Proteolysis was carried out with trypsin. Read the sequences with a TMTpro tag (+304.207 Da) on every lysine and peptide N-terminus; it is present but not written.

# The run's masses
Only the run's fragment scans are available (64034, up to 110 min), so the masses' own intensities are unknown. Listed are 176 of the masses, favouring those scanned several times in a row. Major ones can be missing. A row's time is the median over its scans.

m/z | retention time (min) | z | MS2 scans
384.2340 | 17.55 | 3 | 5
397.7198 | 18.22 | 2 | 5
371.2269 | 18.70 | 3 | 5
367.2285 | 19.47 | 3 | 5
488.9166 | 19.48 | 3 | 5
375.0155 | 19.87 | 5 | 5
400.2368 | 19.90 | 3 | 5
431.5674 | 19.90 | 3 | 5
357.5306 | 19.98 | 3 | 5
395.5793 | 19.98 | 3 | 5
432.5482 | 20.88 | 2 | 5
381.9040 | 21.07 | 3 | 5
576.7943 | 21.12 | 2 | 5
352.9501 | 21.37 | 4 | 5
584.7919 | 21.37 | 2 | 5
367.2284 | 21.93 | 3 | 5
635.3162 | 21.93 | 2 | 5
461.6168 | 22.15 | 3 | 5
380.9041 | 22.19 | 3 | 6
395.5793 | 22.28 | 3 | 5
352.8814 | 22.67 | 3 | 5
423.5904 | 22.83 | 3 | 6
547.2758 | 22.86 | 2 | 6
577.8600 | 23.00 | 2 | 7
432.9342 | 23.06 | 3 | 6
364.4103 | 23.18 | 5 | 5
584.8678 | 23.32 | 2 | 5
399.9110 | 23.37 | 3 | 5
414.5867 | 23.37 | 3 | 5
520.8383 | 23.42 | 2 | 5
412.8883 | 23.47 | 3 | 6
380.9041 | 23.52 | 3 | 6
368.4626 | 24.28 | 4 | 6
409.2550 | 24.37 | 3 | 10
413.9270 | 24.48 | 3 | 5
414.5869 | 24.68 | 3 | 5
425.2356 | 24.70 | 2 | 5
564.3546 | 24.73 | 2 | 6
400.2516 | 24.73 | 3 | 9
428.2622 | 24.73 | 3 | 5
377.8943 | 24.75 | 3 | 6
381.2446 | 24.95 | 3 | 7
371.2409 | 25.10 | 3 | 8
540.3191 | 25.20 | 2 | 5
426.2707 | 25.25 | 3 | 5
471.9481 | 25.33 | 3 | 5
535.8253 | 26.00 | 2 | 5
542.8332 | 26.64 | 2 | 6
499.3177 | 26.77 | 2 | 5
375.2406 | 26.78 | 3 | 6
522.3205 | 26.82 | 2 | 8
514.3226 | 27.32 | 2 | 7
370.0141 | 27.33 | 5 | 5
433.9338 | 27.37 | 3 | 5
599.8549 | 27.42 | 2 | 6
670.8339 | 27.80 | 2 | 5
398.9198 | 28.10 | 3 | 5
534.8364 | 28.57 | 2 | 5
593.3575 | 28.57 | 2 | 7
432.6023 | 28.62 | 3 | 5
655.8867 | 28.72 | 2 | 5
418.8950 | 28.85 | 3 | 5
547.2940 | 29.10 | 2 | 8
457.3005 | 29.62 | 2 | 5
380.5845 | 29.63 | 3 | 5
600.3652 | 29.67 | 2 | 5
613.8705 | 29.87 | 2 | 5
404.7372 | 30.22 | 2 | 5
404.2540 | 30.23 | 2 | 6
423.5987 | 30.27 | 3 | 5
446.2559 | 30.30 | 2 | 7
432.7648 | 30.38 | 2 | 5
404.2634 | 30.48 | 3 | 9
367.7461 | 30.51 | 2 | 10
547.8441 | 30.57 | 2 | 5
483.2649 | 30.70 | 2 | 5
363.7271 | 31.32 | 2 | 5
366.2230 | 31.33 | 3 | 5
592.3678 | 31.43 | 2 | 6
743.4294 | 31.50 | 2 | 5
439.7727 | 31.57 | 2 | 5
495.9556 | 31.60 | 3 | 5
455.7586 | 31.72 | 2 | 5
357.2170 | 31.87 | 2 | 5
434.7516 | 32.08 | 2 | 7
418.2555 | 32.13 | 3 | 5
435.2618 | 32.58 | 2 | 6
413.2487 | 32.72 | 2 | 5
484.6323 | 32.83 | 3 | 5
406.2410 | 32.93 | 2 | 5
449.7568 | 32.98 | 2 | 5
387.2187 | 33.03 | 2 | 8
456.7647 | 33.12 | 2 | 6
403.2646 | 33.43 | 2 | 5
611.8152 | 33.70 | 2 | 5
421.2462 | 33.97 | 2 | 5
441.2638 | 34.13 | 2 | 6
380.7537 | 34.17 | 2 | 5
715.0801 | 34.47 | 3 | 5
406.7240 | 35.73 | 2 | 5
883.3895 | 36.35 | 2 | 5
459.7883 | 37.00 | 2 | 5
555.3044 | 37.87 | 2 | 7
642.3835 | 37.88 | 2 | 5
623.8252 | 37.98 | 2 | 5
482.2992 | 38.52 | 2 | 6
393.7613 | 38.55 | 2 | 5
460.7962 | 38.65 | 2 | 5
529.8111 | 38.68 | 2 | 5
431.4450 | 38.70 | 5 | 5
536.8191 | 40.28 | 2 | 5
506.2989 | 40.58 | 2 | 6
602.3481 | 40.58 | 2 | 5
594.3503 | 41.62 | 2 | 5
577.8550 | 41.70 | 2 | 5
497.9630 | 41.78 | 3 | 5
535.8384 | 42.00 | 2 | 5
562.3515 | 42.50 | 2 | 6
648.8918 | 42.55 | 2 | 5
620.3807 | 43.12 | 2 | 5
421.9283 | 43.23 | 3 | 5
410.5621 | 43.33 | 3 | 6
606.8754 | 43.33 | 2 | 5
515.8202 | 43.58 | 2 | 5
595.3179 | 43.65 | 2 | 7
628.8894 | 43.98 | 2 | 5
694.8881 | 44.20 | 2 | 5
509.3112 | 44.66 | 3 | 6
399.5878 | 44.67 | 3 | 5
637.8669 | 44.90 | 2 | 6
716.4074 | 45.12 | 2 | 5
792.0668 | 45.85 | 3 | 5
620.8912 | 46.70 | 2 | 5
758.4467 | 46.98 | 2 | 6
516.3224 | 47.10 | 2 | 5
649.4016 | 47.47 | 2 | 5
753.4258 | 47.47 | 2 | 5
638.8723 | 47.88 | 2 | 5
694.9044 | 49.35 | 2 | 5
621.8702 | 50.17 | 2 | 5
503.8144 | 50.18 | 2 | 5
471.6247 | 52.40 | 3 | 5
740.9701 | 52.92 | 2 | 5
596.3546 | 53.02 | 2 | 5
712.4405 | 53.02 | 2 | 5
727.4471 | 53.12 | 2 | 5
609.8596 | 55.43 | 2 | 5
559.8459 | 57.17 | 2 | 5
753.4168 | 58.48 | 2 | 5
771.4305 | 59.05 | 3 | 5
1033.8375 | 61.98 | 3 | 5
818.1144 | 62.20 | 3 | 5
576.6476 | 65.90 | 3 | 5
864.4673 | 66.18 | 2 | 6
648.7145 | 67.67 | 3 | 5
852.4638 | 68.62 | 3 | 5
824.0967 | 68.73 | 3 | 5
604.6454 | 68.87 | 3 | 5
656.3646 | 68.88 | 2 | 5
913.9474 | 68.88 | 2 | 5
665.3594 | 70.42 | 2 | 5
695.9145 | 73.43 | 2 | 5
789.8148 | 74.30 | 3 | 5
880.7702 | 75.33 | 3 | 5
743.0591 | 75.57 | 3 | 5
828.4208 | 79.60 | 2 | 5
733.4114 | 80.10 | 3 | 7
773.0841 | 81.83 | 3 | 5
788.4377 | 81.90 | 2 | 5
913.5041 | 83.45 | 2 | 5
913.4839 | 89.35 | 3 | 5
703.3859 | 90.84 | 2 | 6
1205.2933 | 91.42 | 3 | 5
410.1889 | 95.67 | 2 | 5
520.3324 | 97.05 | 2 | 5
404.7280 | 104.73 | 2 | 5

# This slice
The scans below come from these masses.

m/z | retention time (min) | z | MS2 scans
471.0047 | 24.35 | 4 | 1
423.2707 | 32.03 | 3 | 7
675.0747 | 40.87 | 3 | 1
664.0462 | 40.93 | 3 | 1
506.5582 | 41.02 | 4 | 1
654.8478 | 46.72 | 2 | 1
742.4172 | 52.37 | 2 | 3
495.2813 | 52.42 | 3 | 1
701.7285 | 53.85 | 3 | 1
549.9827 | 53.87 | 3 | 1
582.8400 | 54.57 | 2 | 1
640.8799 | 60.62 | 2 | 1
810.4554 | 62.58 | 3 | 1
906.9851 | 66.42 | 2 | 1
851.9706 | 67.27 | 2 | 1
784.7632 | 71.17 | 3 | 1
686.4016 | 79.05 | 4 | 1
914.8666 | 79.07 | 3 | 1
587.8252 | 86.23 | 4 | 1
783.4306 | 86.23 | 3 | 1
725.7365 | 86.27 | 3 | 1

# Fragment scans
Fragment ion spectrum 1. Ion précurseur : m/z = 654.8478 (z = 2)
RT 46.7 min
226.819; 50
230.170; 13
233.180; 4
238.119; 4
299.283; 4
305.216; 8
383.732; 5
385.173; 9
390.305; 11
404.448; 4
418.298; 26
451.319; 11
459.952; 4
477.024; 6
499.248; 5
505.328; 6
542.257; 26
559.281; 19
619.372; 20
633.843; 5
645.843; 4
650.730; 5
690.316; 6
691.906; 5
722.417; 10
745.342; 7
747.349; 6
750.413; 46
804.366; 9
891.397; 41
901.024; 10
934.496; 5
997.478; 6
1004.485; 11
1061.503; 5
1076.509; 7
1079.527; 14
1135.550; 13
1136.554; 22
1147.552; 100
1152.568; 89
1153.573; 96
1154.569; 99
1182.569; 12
Putative IDs:
#1 LSGGMPSAER: 99%
Peak annotations: 305.216 tag ion | 385.173 internal-PSAE | 390.305 a(1) | 418.298 b(1) | 505.328 b(2) | 542.257 y(5)-17 | 559.281 y(5) | 619.372 b(4) | 645.843 parent-18^2+ | 690.316 y(6) | 722.417 a(5) | 747.349 y(7) | 750.413 b(5) | 804.366 y(8) | 891.397 y(9) | 934.496 b(7)

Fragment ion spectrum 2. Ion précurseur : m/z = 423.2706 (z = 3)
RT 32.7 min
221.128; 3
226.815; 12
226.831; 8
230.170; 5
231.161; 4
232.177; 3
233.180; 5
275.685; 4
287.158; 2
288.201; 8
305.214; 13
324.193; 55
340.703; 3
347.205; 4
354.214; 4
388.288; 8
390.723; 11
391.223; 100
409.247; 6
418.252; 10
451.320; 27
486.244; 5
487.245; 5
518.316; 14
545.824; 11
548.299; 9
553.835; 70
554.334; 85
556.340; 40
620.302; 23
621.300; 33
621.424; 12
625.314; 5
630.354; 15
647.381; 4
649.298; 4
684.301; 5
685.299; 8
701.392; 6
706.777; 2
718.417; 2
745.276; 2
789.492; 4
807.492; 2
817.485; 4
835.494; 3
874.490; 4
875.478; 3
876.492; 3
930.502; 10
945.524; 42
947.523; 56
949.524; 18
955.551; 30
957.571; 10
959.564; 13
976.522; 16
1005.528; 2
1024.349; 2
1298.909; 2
Putative IDs: no peptide assigned

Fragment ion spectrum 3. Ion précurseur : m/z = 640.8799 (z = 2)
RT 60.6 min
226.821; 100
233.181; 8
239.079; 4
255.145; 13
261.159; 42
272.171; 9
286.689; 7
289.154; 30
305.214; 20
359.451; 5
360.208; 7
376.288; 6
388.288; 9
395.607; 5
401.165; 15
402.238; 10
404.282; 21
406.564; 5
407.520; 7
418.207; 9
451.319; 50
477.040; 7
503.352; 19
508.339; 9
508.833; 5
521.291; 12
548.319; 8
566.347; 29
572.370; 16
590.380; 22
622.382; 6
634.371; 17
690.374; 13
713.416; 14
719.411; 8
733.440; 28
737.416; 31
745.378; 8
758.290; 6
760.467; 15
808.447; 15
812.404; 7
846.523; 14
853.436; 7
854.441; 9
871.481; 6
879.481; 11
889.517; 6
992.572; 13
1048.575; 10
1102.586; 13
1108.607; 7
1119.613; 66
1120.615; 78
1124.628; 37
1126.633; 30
Putative IDs:
#1 SQ[Deamidated]IVIYPR: 85%
#2 anything else: 15%
Peak annotations: 255.145 y(2)-17 | 272.171 y(2) | 305.214 tag ion | 418.207 y(3)-17 | 521.291 b(2) | 548.319 y(4) | 634.371 b(3) | 733.440 b(4) | 760.467 y(6) | 846.523 b(5) | 889.517 y(7) | 992.572 b(6)-17

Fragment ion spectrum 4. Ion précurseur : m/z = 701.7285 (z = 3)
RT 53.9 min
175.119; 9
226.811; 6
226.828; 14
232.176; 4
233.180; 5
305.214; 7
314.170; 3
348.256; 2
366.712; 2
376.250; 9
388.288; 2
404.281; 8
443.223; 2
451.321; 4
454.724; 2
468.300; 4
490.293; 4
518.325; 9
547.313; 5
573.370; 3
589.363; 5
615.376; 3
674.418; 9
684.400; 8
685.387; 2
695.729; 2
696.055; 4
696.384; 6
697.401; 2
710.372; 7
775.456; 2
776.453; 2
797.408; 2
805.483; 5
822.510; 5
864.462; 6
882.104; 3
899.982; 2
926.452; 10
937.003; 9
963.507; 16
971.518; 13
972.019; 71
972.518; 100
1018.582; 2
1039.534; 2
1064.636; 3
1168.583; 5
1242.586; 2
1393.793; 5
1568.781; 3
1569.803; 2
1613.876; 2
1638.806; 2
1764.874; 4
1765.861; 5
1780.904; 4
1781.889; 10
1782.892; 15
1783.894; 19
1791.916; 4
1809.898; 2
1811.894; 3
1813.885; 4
Putative IDs:
#1 ANGYSELEISQKR: 99%
Peak annotations: 175.119 y(1) | 305.214 tag ion | 348.256 a(1) | 376.250 b(1) | 468.300 y(5)^2+ | 490.293 b(2) | 547.313 b(3) | 589.363 y(7)^2+ | 696.055 parent-17^3+ | 696.384 parent-17^3+ isotope | 697.401 y(9)^2+ | 710.372 b(4) | 797.408 b(5) | 805.483 y(4)-17 | 822.510 y(4) | 864.462 y(12)^2+ | 926.452 b(6) | 1039.534 b(7) | 1064.636 y(6) | 1168.583 b(8) | 1393.793 y(9) | 1613.876 y(11)

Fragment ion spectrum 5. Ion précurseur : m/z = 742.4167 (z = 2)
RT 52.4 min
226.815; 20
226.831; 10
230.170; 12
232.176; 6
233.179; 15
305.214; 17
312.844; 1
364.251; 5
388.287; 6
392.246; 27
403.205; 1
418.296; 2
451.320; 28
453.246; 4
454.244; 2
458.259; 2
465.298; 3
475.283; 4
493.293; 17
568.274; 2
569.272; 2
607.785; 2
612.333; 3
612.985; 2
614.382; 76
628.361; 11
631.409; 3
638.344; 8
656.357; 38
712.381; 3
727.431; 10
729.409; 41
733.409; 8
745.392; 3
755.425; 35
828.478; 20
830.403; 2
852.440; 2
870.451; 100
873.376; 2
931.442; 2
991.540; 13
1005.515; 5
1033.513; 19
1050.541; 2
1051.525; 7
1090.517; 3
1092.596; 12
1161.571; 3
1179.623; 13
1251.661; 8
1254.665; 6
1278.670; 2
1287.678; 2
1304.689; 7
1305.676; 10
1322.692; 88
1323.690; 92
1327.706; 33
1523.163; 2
Putative IDs:
#1 STYVDYK: 99%
Peak annotations: 305.214 tag ion | 364.251 a(1) | 392.246 b(1) | 451.320 y(1) | 465.298 a(2) | 475.283 b(2)-18 | 493.293 b(2) | 614.382 y(2) | 628.361 a(3) | 638.344 b(3)-18 | 656.357 b(3) | 712.381 y(3)-17 | 727.431 a(4) | 729.409 y(3) | 733.409 parent-18^2+ | 755.425 b(4) | 828.478 y(4) | 852.440 b(5)-18 | 870.451 b(5) | 991.540 y(5) | 1005.515 a(6) | 1033.513 b(6) | 1092.596 y(6)

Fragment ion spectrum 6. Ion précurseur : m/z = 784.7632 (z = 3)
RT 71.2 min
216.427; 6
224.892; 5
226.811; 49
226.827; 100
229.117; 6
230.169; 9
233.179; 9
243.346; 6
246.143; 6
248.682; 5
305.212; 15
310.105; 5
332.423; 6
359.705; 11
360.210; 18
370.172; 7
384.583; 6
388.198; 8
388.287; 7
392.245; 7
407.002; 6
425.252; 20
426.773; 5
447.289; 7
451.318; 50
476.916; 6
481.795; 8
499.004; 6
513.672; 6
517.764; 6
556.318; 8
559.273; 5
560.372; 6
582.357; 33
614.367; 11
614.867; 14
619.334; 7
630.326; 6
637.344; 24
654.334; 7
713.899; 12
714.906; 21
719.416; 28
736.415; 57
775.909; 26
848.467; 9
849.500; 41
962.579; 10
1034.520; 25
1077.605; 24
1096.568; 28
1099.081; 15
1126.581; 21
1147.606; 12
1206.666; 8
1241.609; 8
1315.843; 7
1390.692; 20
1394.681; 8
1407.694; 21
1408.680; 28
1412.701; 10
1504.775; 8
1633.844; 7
Putative IDs:
#1 SSGTVILDQLGEEHMK: 99%
Peak annotations: 305.212 tag ion | 360.210 y(3)^2+ | 392.245 b(1) | 451.318 y(1) | 517.764 y(6)^2+ | 582.357 y(2) | 619.334 b(4)-18 | 637.344 b(4) | 719.416 y(3) | 736.415 b(5) | 849.500 b(6) | 962.579 b(7) | 1034.520 y(6) | 1077.605 b(8) | 1147.606 y(7) | 1390.692 y(9) | 1633.844 b(13)

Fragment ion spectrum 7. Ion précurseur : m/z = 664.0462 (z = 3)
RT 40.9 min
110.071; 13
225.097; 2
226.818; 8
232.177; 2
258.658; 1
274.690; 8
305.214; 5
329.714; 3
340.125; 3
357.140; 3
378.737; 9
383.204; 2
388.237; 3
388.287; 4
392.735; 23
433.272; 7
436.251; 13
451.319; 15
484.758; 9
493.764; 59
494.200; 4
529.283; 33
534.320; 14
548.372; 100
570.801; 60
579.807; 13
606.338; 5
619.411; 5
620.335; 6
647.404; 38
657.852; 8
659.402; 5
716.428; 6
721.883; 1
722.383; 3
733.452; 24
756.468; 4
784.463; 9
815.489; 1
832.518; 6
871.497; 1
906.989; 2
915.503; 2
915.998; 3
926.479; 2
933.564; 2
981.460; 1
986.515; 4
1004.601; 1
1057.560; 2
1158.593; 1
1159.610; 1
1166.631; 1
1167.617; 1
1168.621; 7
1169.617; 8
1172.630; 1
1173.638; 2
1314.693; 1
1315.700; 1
Putative IDs:
#1 QTLHSDATVGQPK: 99%
Peak annotations: 110.071 imm. H | 225.097 internal-HS | 274.690 y(2)^2+ | 305.214 tag ion | 340.125 internal-HSD | 392.735 b(4)^2+ | 433.272 b(1) | 436.251 b(5)^2+ | 451.319 y(1) | 484.758 b(6)-18^2+ | 493.764 b(6)^2+ | 529.283 b(7)^2+ | 534.320 b(2) | 548.372 y(2) | 570.801 b(8)-18^2+ | 579.807 b(8)^2+ | 619.411 a(3) | 620.335 b(9)-18^2+ | 647.404 b(3) | 657.852 b(10)^2+ | 659.402 y(3)-17 | 716.428 y(4)-17 | 721.883 b(11)^2+ | 733.452 y(4) | 756.468 a(4) | 784.463 b(4) | 815.489 y(5)-17 | 832.518 y(5) | 871.497 b(5) | 933.564 y(6) | 986.515 b(6) | 1004.601 y(7) | 1057.560 b(7) | 1314.693 b(10) | 1315.700 b(10) isotope

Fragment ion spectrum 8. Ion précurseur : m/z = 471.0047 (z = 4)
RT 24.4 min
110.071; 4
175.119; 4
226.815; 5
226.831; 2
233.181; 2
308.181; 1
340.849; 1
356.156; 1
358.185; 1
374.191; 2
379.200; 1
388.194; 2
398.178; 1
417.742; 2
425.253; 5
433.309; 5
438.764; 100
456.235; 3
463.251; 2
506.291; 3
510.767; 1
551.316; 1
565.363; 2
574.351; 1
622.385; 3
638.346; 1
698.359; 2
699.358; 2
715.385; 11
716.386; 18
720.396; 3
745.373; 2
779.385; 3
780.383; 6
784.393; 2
Putative IDs:
#1 SGGHGGPGHGGPGGGK: 90%
Peak annotations: 110.071 imm. H | 379.200 b(6)^2+ | 388.194 b(11)^3+ | 433.309 y(1)-18 | 456.235 b(8)^2+ | 506.291 b(3) | 565.363 y(3) | 622.385 y(4)

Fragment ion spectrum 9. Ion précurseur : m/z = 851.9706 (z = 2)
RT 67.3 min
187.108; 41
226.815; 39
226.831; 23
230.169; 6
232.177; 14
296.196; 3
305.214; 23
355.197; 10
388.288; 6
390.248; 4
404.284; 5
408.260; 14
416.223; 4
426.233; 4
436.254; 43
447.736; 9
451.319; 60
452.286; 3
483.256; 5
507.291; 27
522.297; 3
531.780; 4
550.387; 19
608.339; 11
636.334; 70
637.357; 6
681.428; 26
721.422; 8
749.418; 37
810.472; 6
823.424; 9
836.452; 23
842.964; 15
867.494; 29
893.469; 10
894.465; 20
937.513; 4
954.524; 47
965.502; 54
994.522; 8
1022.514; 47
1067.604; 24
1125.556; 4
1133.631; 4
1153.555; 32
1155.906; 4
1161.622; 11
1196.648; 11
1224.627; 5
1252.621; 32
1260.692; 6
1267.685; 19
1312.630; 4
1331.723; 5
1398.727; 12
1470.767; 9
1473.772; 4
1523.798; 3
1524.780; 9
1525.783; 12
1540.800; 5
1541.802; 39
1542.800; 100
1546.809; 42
Putative IDs:
#1 MAEISGEMVK: 99%
Peak annotations: 305.214 tag ion | 408.260 a(1) | 436.254 b(1) | 451.319 y(1) | 507.291 b(2) | 550.387 y(2) | 608.339 a(3) | 636.334 b(3) | 681.428 y(3) | 721.422 a(4) | 749.418 b(4) | 810.472 y(4) | 836.452 b(5) | 842.964 parent-18^2+ | 867.494 y(5) | 893.469 b(6) | 954.524 y(6) | 994.522 a(7) | 1022.514 b(7) | 1067.604 y(7) | 1125.556 a(8) | 1153.555 b(8) | 1196.648 y(8) | 1224.627 a(9) | 1252.621 b(9) | 1267.685 y(9)

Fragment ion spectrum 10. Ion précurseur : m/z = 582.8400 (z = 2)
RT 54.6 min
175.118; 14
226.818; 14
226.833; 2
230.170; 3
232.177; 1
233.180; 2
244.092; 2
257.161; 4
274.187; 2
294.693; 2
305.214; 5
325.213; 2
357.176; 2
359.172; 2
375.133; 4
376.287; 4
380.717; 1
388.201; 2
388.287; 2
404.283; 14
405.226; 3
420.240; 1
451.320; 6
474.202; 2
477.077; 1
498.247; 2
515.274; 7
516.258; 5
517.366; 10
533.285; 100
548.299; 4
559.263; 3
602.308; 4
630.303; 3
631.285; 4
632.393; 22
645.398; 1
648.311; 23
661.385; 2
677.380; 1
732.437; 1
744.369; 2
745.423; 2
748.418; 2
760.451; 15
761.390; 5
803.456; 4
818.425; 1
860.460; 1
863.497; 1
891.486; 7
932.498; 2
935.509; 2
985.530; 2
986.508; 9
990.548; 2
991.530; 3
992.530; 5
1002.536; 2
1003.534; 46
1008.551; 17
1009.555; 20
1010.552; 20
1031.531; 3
Putative IDs:
#1 VLN[Deamidated]QMVR: 99%
Peak annotations: 175.118 y(1) | 244.092 internal-N[Deamidated]Q | 257.161 y(2)-17 | 274.187 y(2) | 305.214 tag ion | 357.176 internal-LN[Deamidated]Q | 359.172 internal-QMV | 375.133 internal-N[Deamidated]QM | 376.287 a(1) | 388.201 y(3)-17 | 404.283 b(1) | 405.226 y(3) | 474.202 internal-N[Deamidated]QMV | 515.274 y(4)-18 | 516.258 y(4)-17 | 517.366 b(2) | 533.285 y(4) | 631.285 y(5)-17 | 632.393 b(3) | 648.311 y(5) | 744.369 y(6)-17 | 760.451 b(4) | 761.390 y(6) | 863.497 a(5) | 891.486 b(5) | 990.548 b(6)

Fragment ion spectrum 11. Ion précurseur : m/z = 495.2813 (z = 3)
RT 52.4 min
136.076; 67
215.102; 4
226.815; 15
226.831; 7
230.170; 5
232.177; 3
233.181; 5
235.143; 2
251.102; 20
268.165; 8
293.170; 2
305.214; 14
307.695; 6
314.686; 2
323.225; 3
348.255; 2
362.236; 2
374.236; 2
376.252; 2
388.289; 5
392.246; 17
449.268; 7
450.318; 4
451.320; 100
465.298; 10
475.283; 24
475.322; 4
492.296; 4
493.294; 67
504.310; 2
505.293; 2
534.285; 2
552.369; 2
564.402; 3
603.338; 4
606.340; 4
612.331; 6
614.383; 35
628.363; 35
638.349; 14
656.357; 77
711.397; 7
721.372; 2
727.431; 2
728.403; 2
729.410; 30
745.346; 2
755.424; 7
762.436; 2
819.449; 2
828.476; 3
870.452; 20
The same neutral mass as scan 5, in a different charge state and at about the same time. Recurring here: scan 5's b(2), b(3), b(4), b(5), y(1), y(2), y(3) and y(4).
Putative IDs:
#1 STYVDYK: 99%
Peak annotations: 136.076 imm. Y | 215.102 internal-VD | 305.214 tag ion | 307.695 y(2)^2+ | 392.246 b(1) | 451.320 y(1) | 465.298 a(2) | 475.283 b(2)-18 | 493.294 b(2) | 614.383 y(2) | 628.363 a(3) | 638.349 b(3)-18 | 656.357 b(3) | 711.397 y(3)-18 | 727.431 a(4) | 729.410 y(3) | 755.424 b(4) | 828.476 y(4) | 870.452 b(5)

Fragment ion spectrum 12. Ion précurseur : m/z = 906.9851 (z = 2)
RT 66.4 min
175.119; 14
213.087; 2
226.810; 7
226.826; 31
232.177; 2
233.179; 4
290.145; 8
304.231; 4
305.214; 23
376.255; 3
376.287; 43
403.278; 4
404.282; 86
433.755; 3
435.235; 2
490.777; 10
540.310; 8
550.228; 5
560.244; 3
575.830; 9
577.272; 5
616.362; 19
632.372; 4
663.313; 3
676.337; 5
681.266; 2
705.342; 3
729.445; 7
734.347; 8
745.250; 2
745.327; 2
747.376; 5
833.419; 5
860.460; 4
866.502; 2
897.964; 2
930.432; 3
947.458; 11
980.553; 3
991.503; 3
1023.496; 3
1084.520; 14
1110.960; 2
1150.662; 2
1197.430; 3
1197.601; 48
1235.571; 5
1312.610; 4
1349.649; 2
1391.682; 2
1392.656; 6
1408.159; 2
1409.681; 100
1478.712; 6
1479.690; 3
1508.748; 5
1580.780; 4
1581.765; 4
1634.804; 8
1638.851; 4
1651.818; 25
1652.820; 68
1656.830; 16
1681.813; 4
Putative IDs:
#1 VPDIHNVALMEDR: 99%
Peak annotations: 175.119 y(1) | 213.087 internal-PD | 290.145 y(2) | 305.214 tag ion | 376.287 a(1) | 404.282 b(1) | 490.777 b(6)^2+ | 540.310 b(7)^2+ | 550.228 y(4) | 575.830 b(8)^2+ | 577.272 internal-PDIHN | 616.362 b(3) | 632.372 b(9)^2+ | 663.313 y(5) | 676.337 internal-PDIHNV | 705.342 y(12)^2+ | 729.445 b(4) | 734.347 y(6) | 833.419 y(7) | 866.502 b(5) | 930.432 y(8)-17 | 947.458 y(8) | 980.553 b(6) | 1084.520 y(9) | 1150.662 b(8) | 1197.601 y(10) | 1391.682 y(12)-18 | 1392.656 y(12)-17 | 1409.681 y(12) | 1638.851 b(12)

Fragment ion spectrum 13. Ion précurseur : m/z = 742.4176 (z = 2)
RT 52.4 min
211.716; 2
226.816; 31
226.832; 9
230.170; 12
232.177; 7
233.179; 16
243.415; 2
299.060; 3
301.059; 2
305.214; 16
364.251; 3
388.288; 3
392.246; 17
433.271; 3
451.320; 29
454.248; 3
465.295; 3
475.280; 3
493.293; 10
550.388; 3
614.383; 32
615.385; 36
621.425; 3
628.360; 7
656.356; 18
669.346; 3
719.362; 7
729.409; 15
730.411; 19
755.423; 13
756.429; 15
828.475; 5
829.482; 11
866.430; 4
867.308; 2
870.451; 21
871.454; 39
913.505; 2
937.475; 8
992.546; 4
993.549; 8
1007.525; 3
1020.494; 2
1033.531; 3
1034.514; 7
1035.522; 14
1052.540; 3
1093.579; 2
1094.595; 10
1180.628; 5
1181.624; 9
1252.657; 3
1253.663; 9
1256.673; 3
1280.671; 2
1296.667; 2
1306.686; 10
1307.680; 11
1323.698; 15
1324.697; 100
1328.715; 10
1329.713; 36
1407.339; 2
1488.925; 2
Same neutral mass as scan 11, at another charge and at about the same time. Recurring here: that scan's b(2), b(3), b(4), b(5), y(1), y(2), y(3) and y(4).
Putative IDs:
#1 STYVDYK: 99%
Peak annotations: 305.214 tag ion | 364.251 a(1) | 392.246 b(1) | 451.320 y(1) | 465.295 a(2) | 475.280 b(2)-18 | 493.293 b(2) | 614.383 y(2) | 628.360 a(3) | 656.356 b(3) | 729.409 y(3) | 755.423 b(4) | 828.475 y(4) | 870.451 b(5)

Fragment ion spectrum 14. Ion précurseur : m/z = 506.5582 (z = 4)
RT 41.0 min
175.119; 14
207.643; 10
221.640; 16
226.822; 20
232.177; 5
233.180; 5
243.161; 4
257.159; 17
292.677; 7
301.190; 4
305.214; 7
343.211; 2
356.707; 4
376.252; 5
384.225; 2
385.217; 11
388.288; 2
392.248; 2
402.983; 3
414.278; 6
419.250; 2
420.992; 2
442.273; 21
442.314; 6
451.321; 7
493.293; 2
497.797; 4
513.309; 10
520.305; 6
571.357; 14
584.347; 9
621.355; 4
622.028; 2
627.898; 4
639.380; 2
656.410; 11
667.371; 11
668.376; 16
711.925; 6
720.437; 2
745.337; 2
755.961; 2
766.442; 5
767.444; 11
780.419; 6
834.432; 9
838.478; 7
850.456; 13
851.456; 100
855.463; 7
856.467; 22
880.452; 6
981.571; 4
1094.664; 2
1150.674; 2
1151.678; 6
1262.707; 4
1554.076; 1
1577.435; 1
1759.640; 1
Putative IDs:
#1 HAAQGLEEKK: 99%
Peak annotations: 221.640 b(1)^2+ | 257.159 b(2)^2+ | 292.677 b(3)^2+ | 305.214 tag ion | 356.707 b(4)^2+ | 385.217 b(5)^2+ | 414.278 a(1) | 442.273 b(1) | 442.314 y(2)^2+ | 451.321 y(1) | 513.309 b(2) | 571.357 y(4)^2+ | 584.347 b(3) | 627.898 y(5)^2+ | 656.410 y(6)^2+ | 711.925 y(7)-17^2+ | 720.437 y(7)^2+ | 755.961 y(8)^2+

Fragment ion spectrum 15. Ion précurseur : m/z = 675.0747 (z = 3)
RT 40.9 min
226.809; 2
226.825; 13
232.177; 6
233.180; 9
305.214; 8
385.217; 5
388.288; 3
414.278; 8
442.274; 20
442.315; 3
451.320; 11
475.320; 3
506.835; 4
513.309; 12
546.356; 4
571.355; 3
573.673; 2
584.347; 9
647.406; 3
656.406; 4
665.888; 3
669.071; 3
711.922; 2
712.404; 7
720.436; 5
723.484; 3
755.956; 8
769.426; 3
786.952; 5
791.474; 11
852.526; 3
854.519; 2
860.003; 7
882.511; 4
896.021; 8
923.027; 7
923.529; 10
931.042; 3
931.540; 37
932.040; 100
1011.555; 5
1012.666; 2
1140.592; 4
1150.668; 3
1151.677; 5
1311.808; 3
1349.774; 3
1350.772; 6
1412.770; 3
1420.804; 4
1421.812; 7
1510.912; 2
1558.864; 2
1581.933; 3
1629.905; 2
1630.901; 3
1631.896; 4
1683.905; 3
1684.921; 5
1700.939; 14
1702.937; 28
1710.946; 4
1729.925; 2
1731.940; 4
Same neutral mass as scan 14, at another charge and at about the same time. Recurring here: that scan's b(3), b(5)^2+, y(1), y(2)^2+, y(4)^2+, y(6)^2+, y(7)^2+ and y(8)^2+.
Putative IDs:
#1 HAAQGLEEKK: 99%
Peak annotations: 305.214 tag ion | 385.217 b(5)^2+ | 414.278 a(1) | 442.274 b(1) | 442.315 y(2)^2+ | 451.320 y(1) | 506.835 y(3)^2+ | 513.309 b(2) | 571.355 y(4)^2+ | 584.347 b(3) | 647.406 y(6)-18^2+ | 656.406 y(6)^2+ | 669.071 parent-18^3+ | 711.922 y(7)-17^2+ | 712.404 b(4) | 720.436 y(7)^2+ | 755.956 y(8)^2+ | 769.426 b(5) | 786.952 b(9)^2+ | 791.474 y(9)^2+ | 854.519 a(6) | 882.511 b(6) | 1011.555 b(7) | 1012.666 y(3) | 1140.592 b(8) | 1311.808 y(6) | 1510.912 y(8) | 1581.933 y(9)

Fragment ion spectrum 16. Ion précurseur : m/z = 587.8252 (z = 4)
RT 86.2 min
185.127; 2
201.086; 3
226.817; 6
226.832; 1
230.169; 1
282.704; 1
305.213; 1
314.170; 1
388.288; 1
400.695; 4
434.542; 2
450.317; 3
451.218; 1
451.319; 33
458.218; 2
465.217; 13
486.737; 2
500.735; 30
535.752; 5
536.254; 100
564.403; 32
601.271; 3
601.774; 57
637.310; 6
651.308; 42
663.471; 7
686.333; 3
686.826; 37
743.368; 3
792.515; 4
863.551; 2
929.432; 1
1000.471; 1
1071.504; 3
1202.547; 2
Putative IDs:
#1 DHENEAAMVALAEVLK: 99%
Peak annotations: 185.127 internal-AL | 201.086 internal-EA | 282.704 y(2)^2+ | 305.213 tag ion | 314.170 internal-LAE | 400.695 b(4)^2+ | 451.319 y(1) | 465.217 b(5)^2+ | 500.735 b(6)^2+ | 536.254 b(7)^2+ | 564.403 y(2) | 601.774 b(8)^2+ | 651.308 b(9)^2+ | 663.471 y(3) | 686.826 b(10)^2+ | 743.368 b(11)^2+ | 792.515 y(4) | 863.551 y(5) | 929.432 b(5) | 1000.471 b(6) | 1071.504 b(7) | 1202.547 b(8)

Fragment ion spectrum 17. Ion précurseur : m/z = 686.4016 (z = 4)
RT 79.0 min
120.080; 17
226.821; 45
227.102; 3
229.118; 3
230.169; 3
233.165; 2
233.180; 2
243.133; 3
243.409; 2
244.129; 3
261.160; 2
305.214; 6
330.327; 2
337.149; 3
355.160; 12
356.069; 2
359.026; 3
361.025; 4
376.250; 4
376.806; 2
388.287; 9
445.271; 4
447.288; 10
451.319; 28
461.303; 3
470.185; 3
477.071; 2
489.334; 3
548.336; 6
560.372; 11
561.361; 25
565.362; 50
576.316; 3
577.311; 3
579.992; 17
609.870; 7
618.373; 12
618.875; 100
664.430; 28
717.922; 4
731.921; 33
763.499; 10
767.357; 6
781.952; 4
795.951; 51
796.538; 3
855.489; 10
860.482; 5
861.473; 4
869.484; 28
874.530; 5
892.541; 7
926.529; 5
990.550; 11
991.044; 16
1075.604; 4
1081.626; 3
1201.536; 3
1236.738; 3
Putative IDs:
#1 AAIEKDPEQFIEVVNK: 99%
Peak annotations: 120.080 imm. F | 227.102 internal-PE | 229.118 internal-EV | 233.165 internal-FI-28 | 243.133 internal-IE | 261.160 internal-FI | 305.214 tag ion | 337.149 internal-PEQ-18 | 355.160 internal-PEQ | 376.250 b(1) | 447.288 b(2) | 451.319 y(1) | 470.185 internal-DPEQ | 548.336 y(2)-17 | 560.372 b(3) | 561.361 b(5)^2+ | 565.362 y(2) | 609.870 b(6)-18^2+ | 618.875 b(6)^2+ | 664.430 y(3) | 731.921 b(8)^2+ | 763.499 y(4) | 795.951 b(9)^2+ | 860.482 b(10)-18^2+ | 869.484 b(10)^2+ | 874.530 y(5)-18 | 892.541 y(5) | 990.550 b(12)^2+ | 991.044 b(12)^2+ isotope | 1236.738 b(6)

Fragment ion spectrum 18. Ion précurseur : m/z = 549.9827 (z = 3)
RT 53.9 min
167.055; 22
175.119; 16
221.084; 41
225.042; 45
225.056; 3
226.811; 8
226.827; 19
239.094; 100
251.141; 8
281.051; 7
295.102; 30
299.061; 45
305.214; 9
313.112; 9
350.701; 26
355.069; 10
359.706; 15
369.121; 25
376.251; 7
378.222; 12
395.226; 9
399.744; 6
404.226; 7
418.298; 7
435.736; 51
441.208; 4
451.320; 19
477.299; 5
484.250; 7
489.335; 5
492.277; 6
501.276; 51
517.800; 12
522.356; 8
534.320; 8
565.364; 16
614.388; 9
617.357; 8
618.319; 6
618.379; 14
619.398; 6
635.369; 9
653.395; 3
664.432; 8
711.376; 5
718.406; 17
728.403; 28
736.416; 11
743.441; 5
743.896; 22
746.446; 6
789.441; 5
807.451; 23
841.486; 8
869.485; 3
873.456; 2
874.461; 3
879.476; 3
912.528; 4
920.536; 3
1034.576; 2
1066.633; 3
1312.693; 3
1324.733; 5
Putative IDs:
#1 ATGTTAINLPAGTR: 99%
Peak annotations: 175.119 y(1) | 251.141 y(5)^2+ | 305.214 tag ion | 376.251 b(1) | 404.226 y(4) | 477.299 b(2) | 484.250 y(5)-17 | 501.276 y(5) | 534.320 b(3) | 617.357 b(4)-18 | 635.369 b(4) | 711.376 y(7)-17 | 718.406 b(5)-18 | 728.403 y(7) | 736.416 b(5) | 789.441 b(6)-18 | 807.451 b(6) | 841.486 y(8) | 912.528 y(9) | 920.536 b(7) | 1034.576 b(8)

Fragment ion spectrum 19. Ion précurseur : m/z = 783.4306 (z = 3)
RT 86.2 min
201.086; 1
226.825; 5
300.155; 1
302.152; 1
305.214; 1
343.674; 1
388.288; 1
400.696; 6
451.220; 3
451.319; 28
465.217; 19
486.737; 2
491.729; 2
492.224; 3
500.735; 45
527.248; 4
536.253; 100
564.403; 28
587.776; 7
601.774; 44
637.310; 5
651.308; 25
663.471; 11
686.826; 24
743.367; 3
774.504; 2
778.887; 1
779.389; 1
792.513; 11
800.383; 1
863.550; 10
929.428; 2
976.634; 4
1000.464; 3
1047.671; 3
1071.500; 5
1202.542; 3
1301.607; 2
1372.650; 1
Same neutral mass as scan 16, at another charge and at about the same time. Shared peaks include that scan's b(9)^2+, b(10)^2+, b(11)^2+, y(1), y(2), y(3), y(4) and y(5).
Putative IDs:
#1 DHENEAAMVALAEVLK: 99%
Peak annotations: 201.086 internal-EA | 300.155 internal-AEV | 302.152 internal-AMV | 305.214 tag ion | 343.674 b(3)^2+ | 400.696 b(4)^2+ | 451.319 y(1) | 465.217 b(5)^2+ | 491.729 b(6)-18^2+ | 492.224 b(6)-17^2+ | 500.735 b(6)^2+ | 527.248 b(7)-18^2+ | 536.253 b(7)^2+ | 564.403 y(2) | 601.774 b(8)^2+ | 651.308 b(9)^2+ | 663.471 y(3) | 686.826 b(10)^2+ | 743.367 b(11)^2+ | 774.504 y(4)-18 | 778.887 b(12)^2+ | 779.389 b(12)^2+ isotope | 792.513 y(4) | 800.383 b(4) | 863.550 y(5) | 929.428 b(5) | 976.634 y(6) | 1000.464 b(6) | 1047.671 y(7) | 1071.500 b(7) | 1202.542 b(8) | 1301.607 b(9) | 1372.650 b(10)

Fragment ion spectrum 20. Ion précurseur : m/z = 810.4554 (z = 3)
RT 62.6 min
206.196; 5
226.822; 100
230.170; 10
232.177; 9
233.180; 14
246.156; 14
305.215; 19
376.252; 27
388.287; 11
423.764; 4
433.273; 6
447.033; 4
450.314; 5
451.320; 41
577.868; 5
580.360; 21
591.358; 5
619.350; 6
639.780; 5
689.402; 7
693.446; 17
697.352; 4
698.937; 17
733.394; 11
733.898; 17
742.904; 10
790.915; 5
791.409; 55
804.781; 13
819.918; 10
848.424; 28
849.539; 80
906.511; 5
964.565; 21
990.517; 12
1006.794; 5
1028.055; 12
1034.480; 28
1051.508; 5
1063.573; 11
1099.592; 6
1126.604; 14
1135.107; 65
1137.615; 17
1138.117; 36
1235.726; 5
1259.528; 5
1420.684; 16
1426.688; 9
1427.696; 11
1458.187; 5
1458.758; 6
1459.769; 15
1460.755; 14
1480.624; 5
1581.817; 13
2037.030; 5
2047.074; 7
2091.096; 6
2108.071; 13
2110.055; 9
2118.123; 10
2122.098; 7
Putative IDs:
#1 AGWNDADKNGVLEK: 99%
Peak annotations: 305.215 tag ion | 376.252 b(1) | 433.273 b(2) | 451.320 y(1) | 580.360 y(2) | 591.358 a(3) | 619.350 b(3) | 693.446 y(3) | 733.394 b(4) | 733.898 b(8)^2+ | 790.915 b(9)^2+ | 804.781 parent-17^3+ | 848.424 b(5) | 849.539 y(5) | 1034.480 b(7)

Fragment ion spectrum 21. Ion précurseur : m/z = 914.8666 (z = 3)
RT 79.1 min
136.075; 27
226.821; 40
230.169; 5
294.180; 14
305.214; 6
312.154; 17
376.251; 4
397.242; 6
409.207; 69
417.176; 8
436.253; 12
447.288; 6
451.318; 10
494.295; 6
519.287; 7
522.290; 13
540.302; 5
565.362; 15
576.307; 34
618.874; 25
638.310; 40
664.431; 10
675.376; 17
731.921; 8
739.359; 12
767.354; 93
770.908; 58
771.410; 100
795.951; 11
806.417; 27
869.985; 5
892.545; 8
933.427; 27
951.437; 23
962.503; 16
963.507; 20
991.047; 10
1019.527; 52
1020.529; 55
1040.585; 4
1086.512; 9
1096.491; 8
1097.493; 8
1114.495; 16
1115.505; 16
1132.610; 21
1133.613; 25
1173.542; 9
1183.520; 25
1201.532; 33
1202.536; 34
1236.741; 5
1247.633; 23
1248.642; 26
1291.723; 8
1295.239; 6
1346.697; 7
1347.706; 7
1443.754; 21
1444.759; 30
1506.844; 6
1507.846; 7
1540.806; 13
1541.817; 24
The same neutral mass as scan 17, in a different charge state and at about the same time. Recurring here: scan 17's b(6), b(6)^2+, b(8)^2+, b(9)^2+, y(1), y(2), y(3) and y(5).
Putative IDs:
#1 AAIEKDPEQFIEVVNK: 90%
Peak annotations: 305.214 tag ion | 376.251 b(1) | 447.288 b(2) | 451.318 y(1) | 565.362 y(2) | 618.874 b(6)^2+ | 664.431 y(3) | 731.921 b(8)^2+ | 795.951 b(9)^2+ | 892.545 y(5) | 1236.741 b(6) | 1506.844 y(10) | 1507.846 y(10) isotope

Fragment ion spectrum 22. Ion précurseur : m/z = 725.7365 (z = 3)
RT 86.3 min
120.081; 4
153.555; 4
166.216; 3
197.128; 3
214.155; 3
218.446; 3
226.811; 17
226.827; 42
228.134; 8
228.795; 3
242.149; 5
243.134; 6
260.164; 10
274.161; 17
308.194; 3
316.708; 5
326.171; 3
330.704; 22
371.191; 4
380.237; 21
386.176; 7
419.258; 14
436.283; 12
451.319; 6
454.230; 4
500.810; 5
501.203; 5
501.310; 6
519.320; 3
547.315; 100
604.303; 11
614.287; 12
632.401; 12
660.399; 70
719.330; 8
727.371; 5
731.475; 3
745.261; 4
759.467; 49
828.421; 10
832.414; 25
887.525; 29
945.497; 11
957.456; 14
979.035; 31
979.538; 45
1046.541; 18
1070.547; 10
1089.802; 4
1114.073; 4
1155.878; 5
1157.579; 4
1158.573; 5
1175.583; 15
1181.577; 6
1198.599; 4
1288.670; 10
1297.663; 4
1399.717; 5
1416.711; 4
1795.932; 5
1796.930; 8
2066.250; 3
Putative IDs:
#1 NQIVQLETILDRNDIS: 99%
Peak annotations: 214.155 internal-QI-28 | 228.134 internal-VQ | 242.149 internal-QI | 243.134 internal-LE | 371.191 internal-QLE | 386.176 internal-DRN | 419.258 b(1) | 501.203 internal-DRND | 519.320 a(2) | 547.315 b(2) | 604.303 y(5) | 632.401 a(3) | 660.399 b(3) | 719.330 y(6) | 731.475 a(4) | 759.467 b(4) | 832.414 y(7) | 887.525 b(5) | 945.497 y(8) | 979.035 b(14)^2+ | 979.538 b(14)^2+ isotope | 1046.541 y(9) | 1157.579 y(10)-18 | 1158.573 y(10)-18 isotope | 1175.583 y(10) | 1288.670 y(11)

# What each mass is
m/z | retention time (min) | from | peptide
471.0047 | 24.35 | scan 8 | SGGHGGPGHGGPGGGK
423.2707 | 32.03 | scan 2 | unlabelled
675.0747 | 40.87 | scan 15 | HAAQGLEEKK
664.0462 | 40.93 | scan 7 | QTLHSDATVGQPK
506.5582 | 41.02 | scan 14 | HAAQGLEEKK
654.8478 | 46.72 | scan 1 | LSGGMPSAER
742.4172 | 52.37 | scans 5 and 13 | STYVDYK
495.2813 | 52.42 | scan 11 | STYVDYK
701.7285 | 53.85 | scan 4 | ANGYSELEISQKR
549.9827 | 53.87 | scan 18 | ATGTTAINLPAGTR
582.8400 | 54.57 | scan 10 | VLN[Deamidated]QMVR
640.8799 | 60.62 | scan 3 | SQ[Deamidated]IVIYPR
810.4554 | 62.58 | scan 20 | AGWNDADKNGVLEK
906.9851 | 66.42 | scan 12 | VPDIHNVALMEDR
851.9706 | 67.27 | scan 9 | MAEISGEMVK
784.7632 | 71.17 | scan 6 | SSGTVILDQLGEEHMK
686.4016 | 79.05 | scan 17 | AAIEKDPEQFIEVVNK
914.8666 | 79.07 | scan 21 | AAIEKDPEQFIEVVNK
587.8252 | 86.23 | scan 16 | DHENEAAMVALAEVLK
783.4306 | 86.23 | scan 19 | DHENEAAMVALAEVLK
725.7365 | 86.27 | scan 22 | NQIVQLETILDRNDIS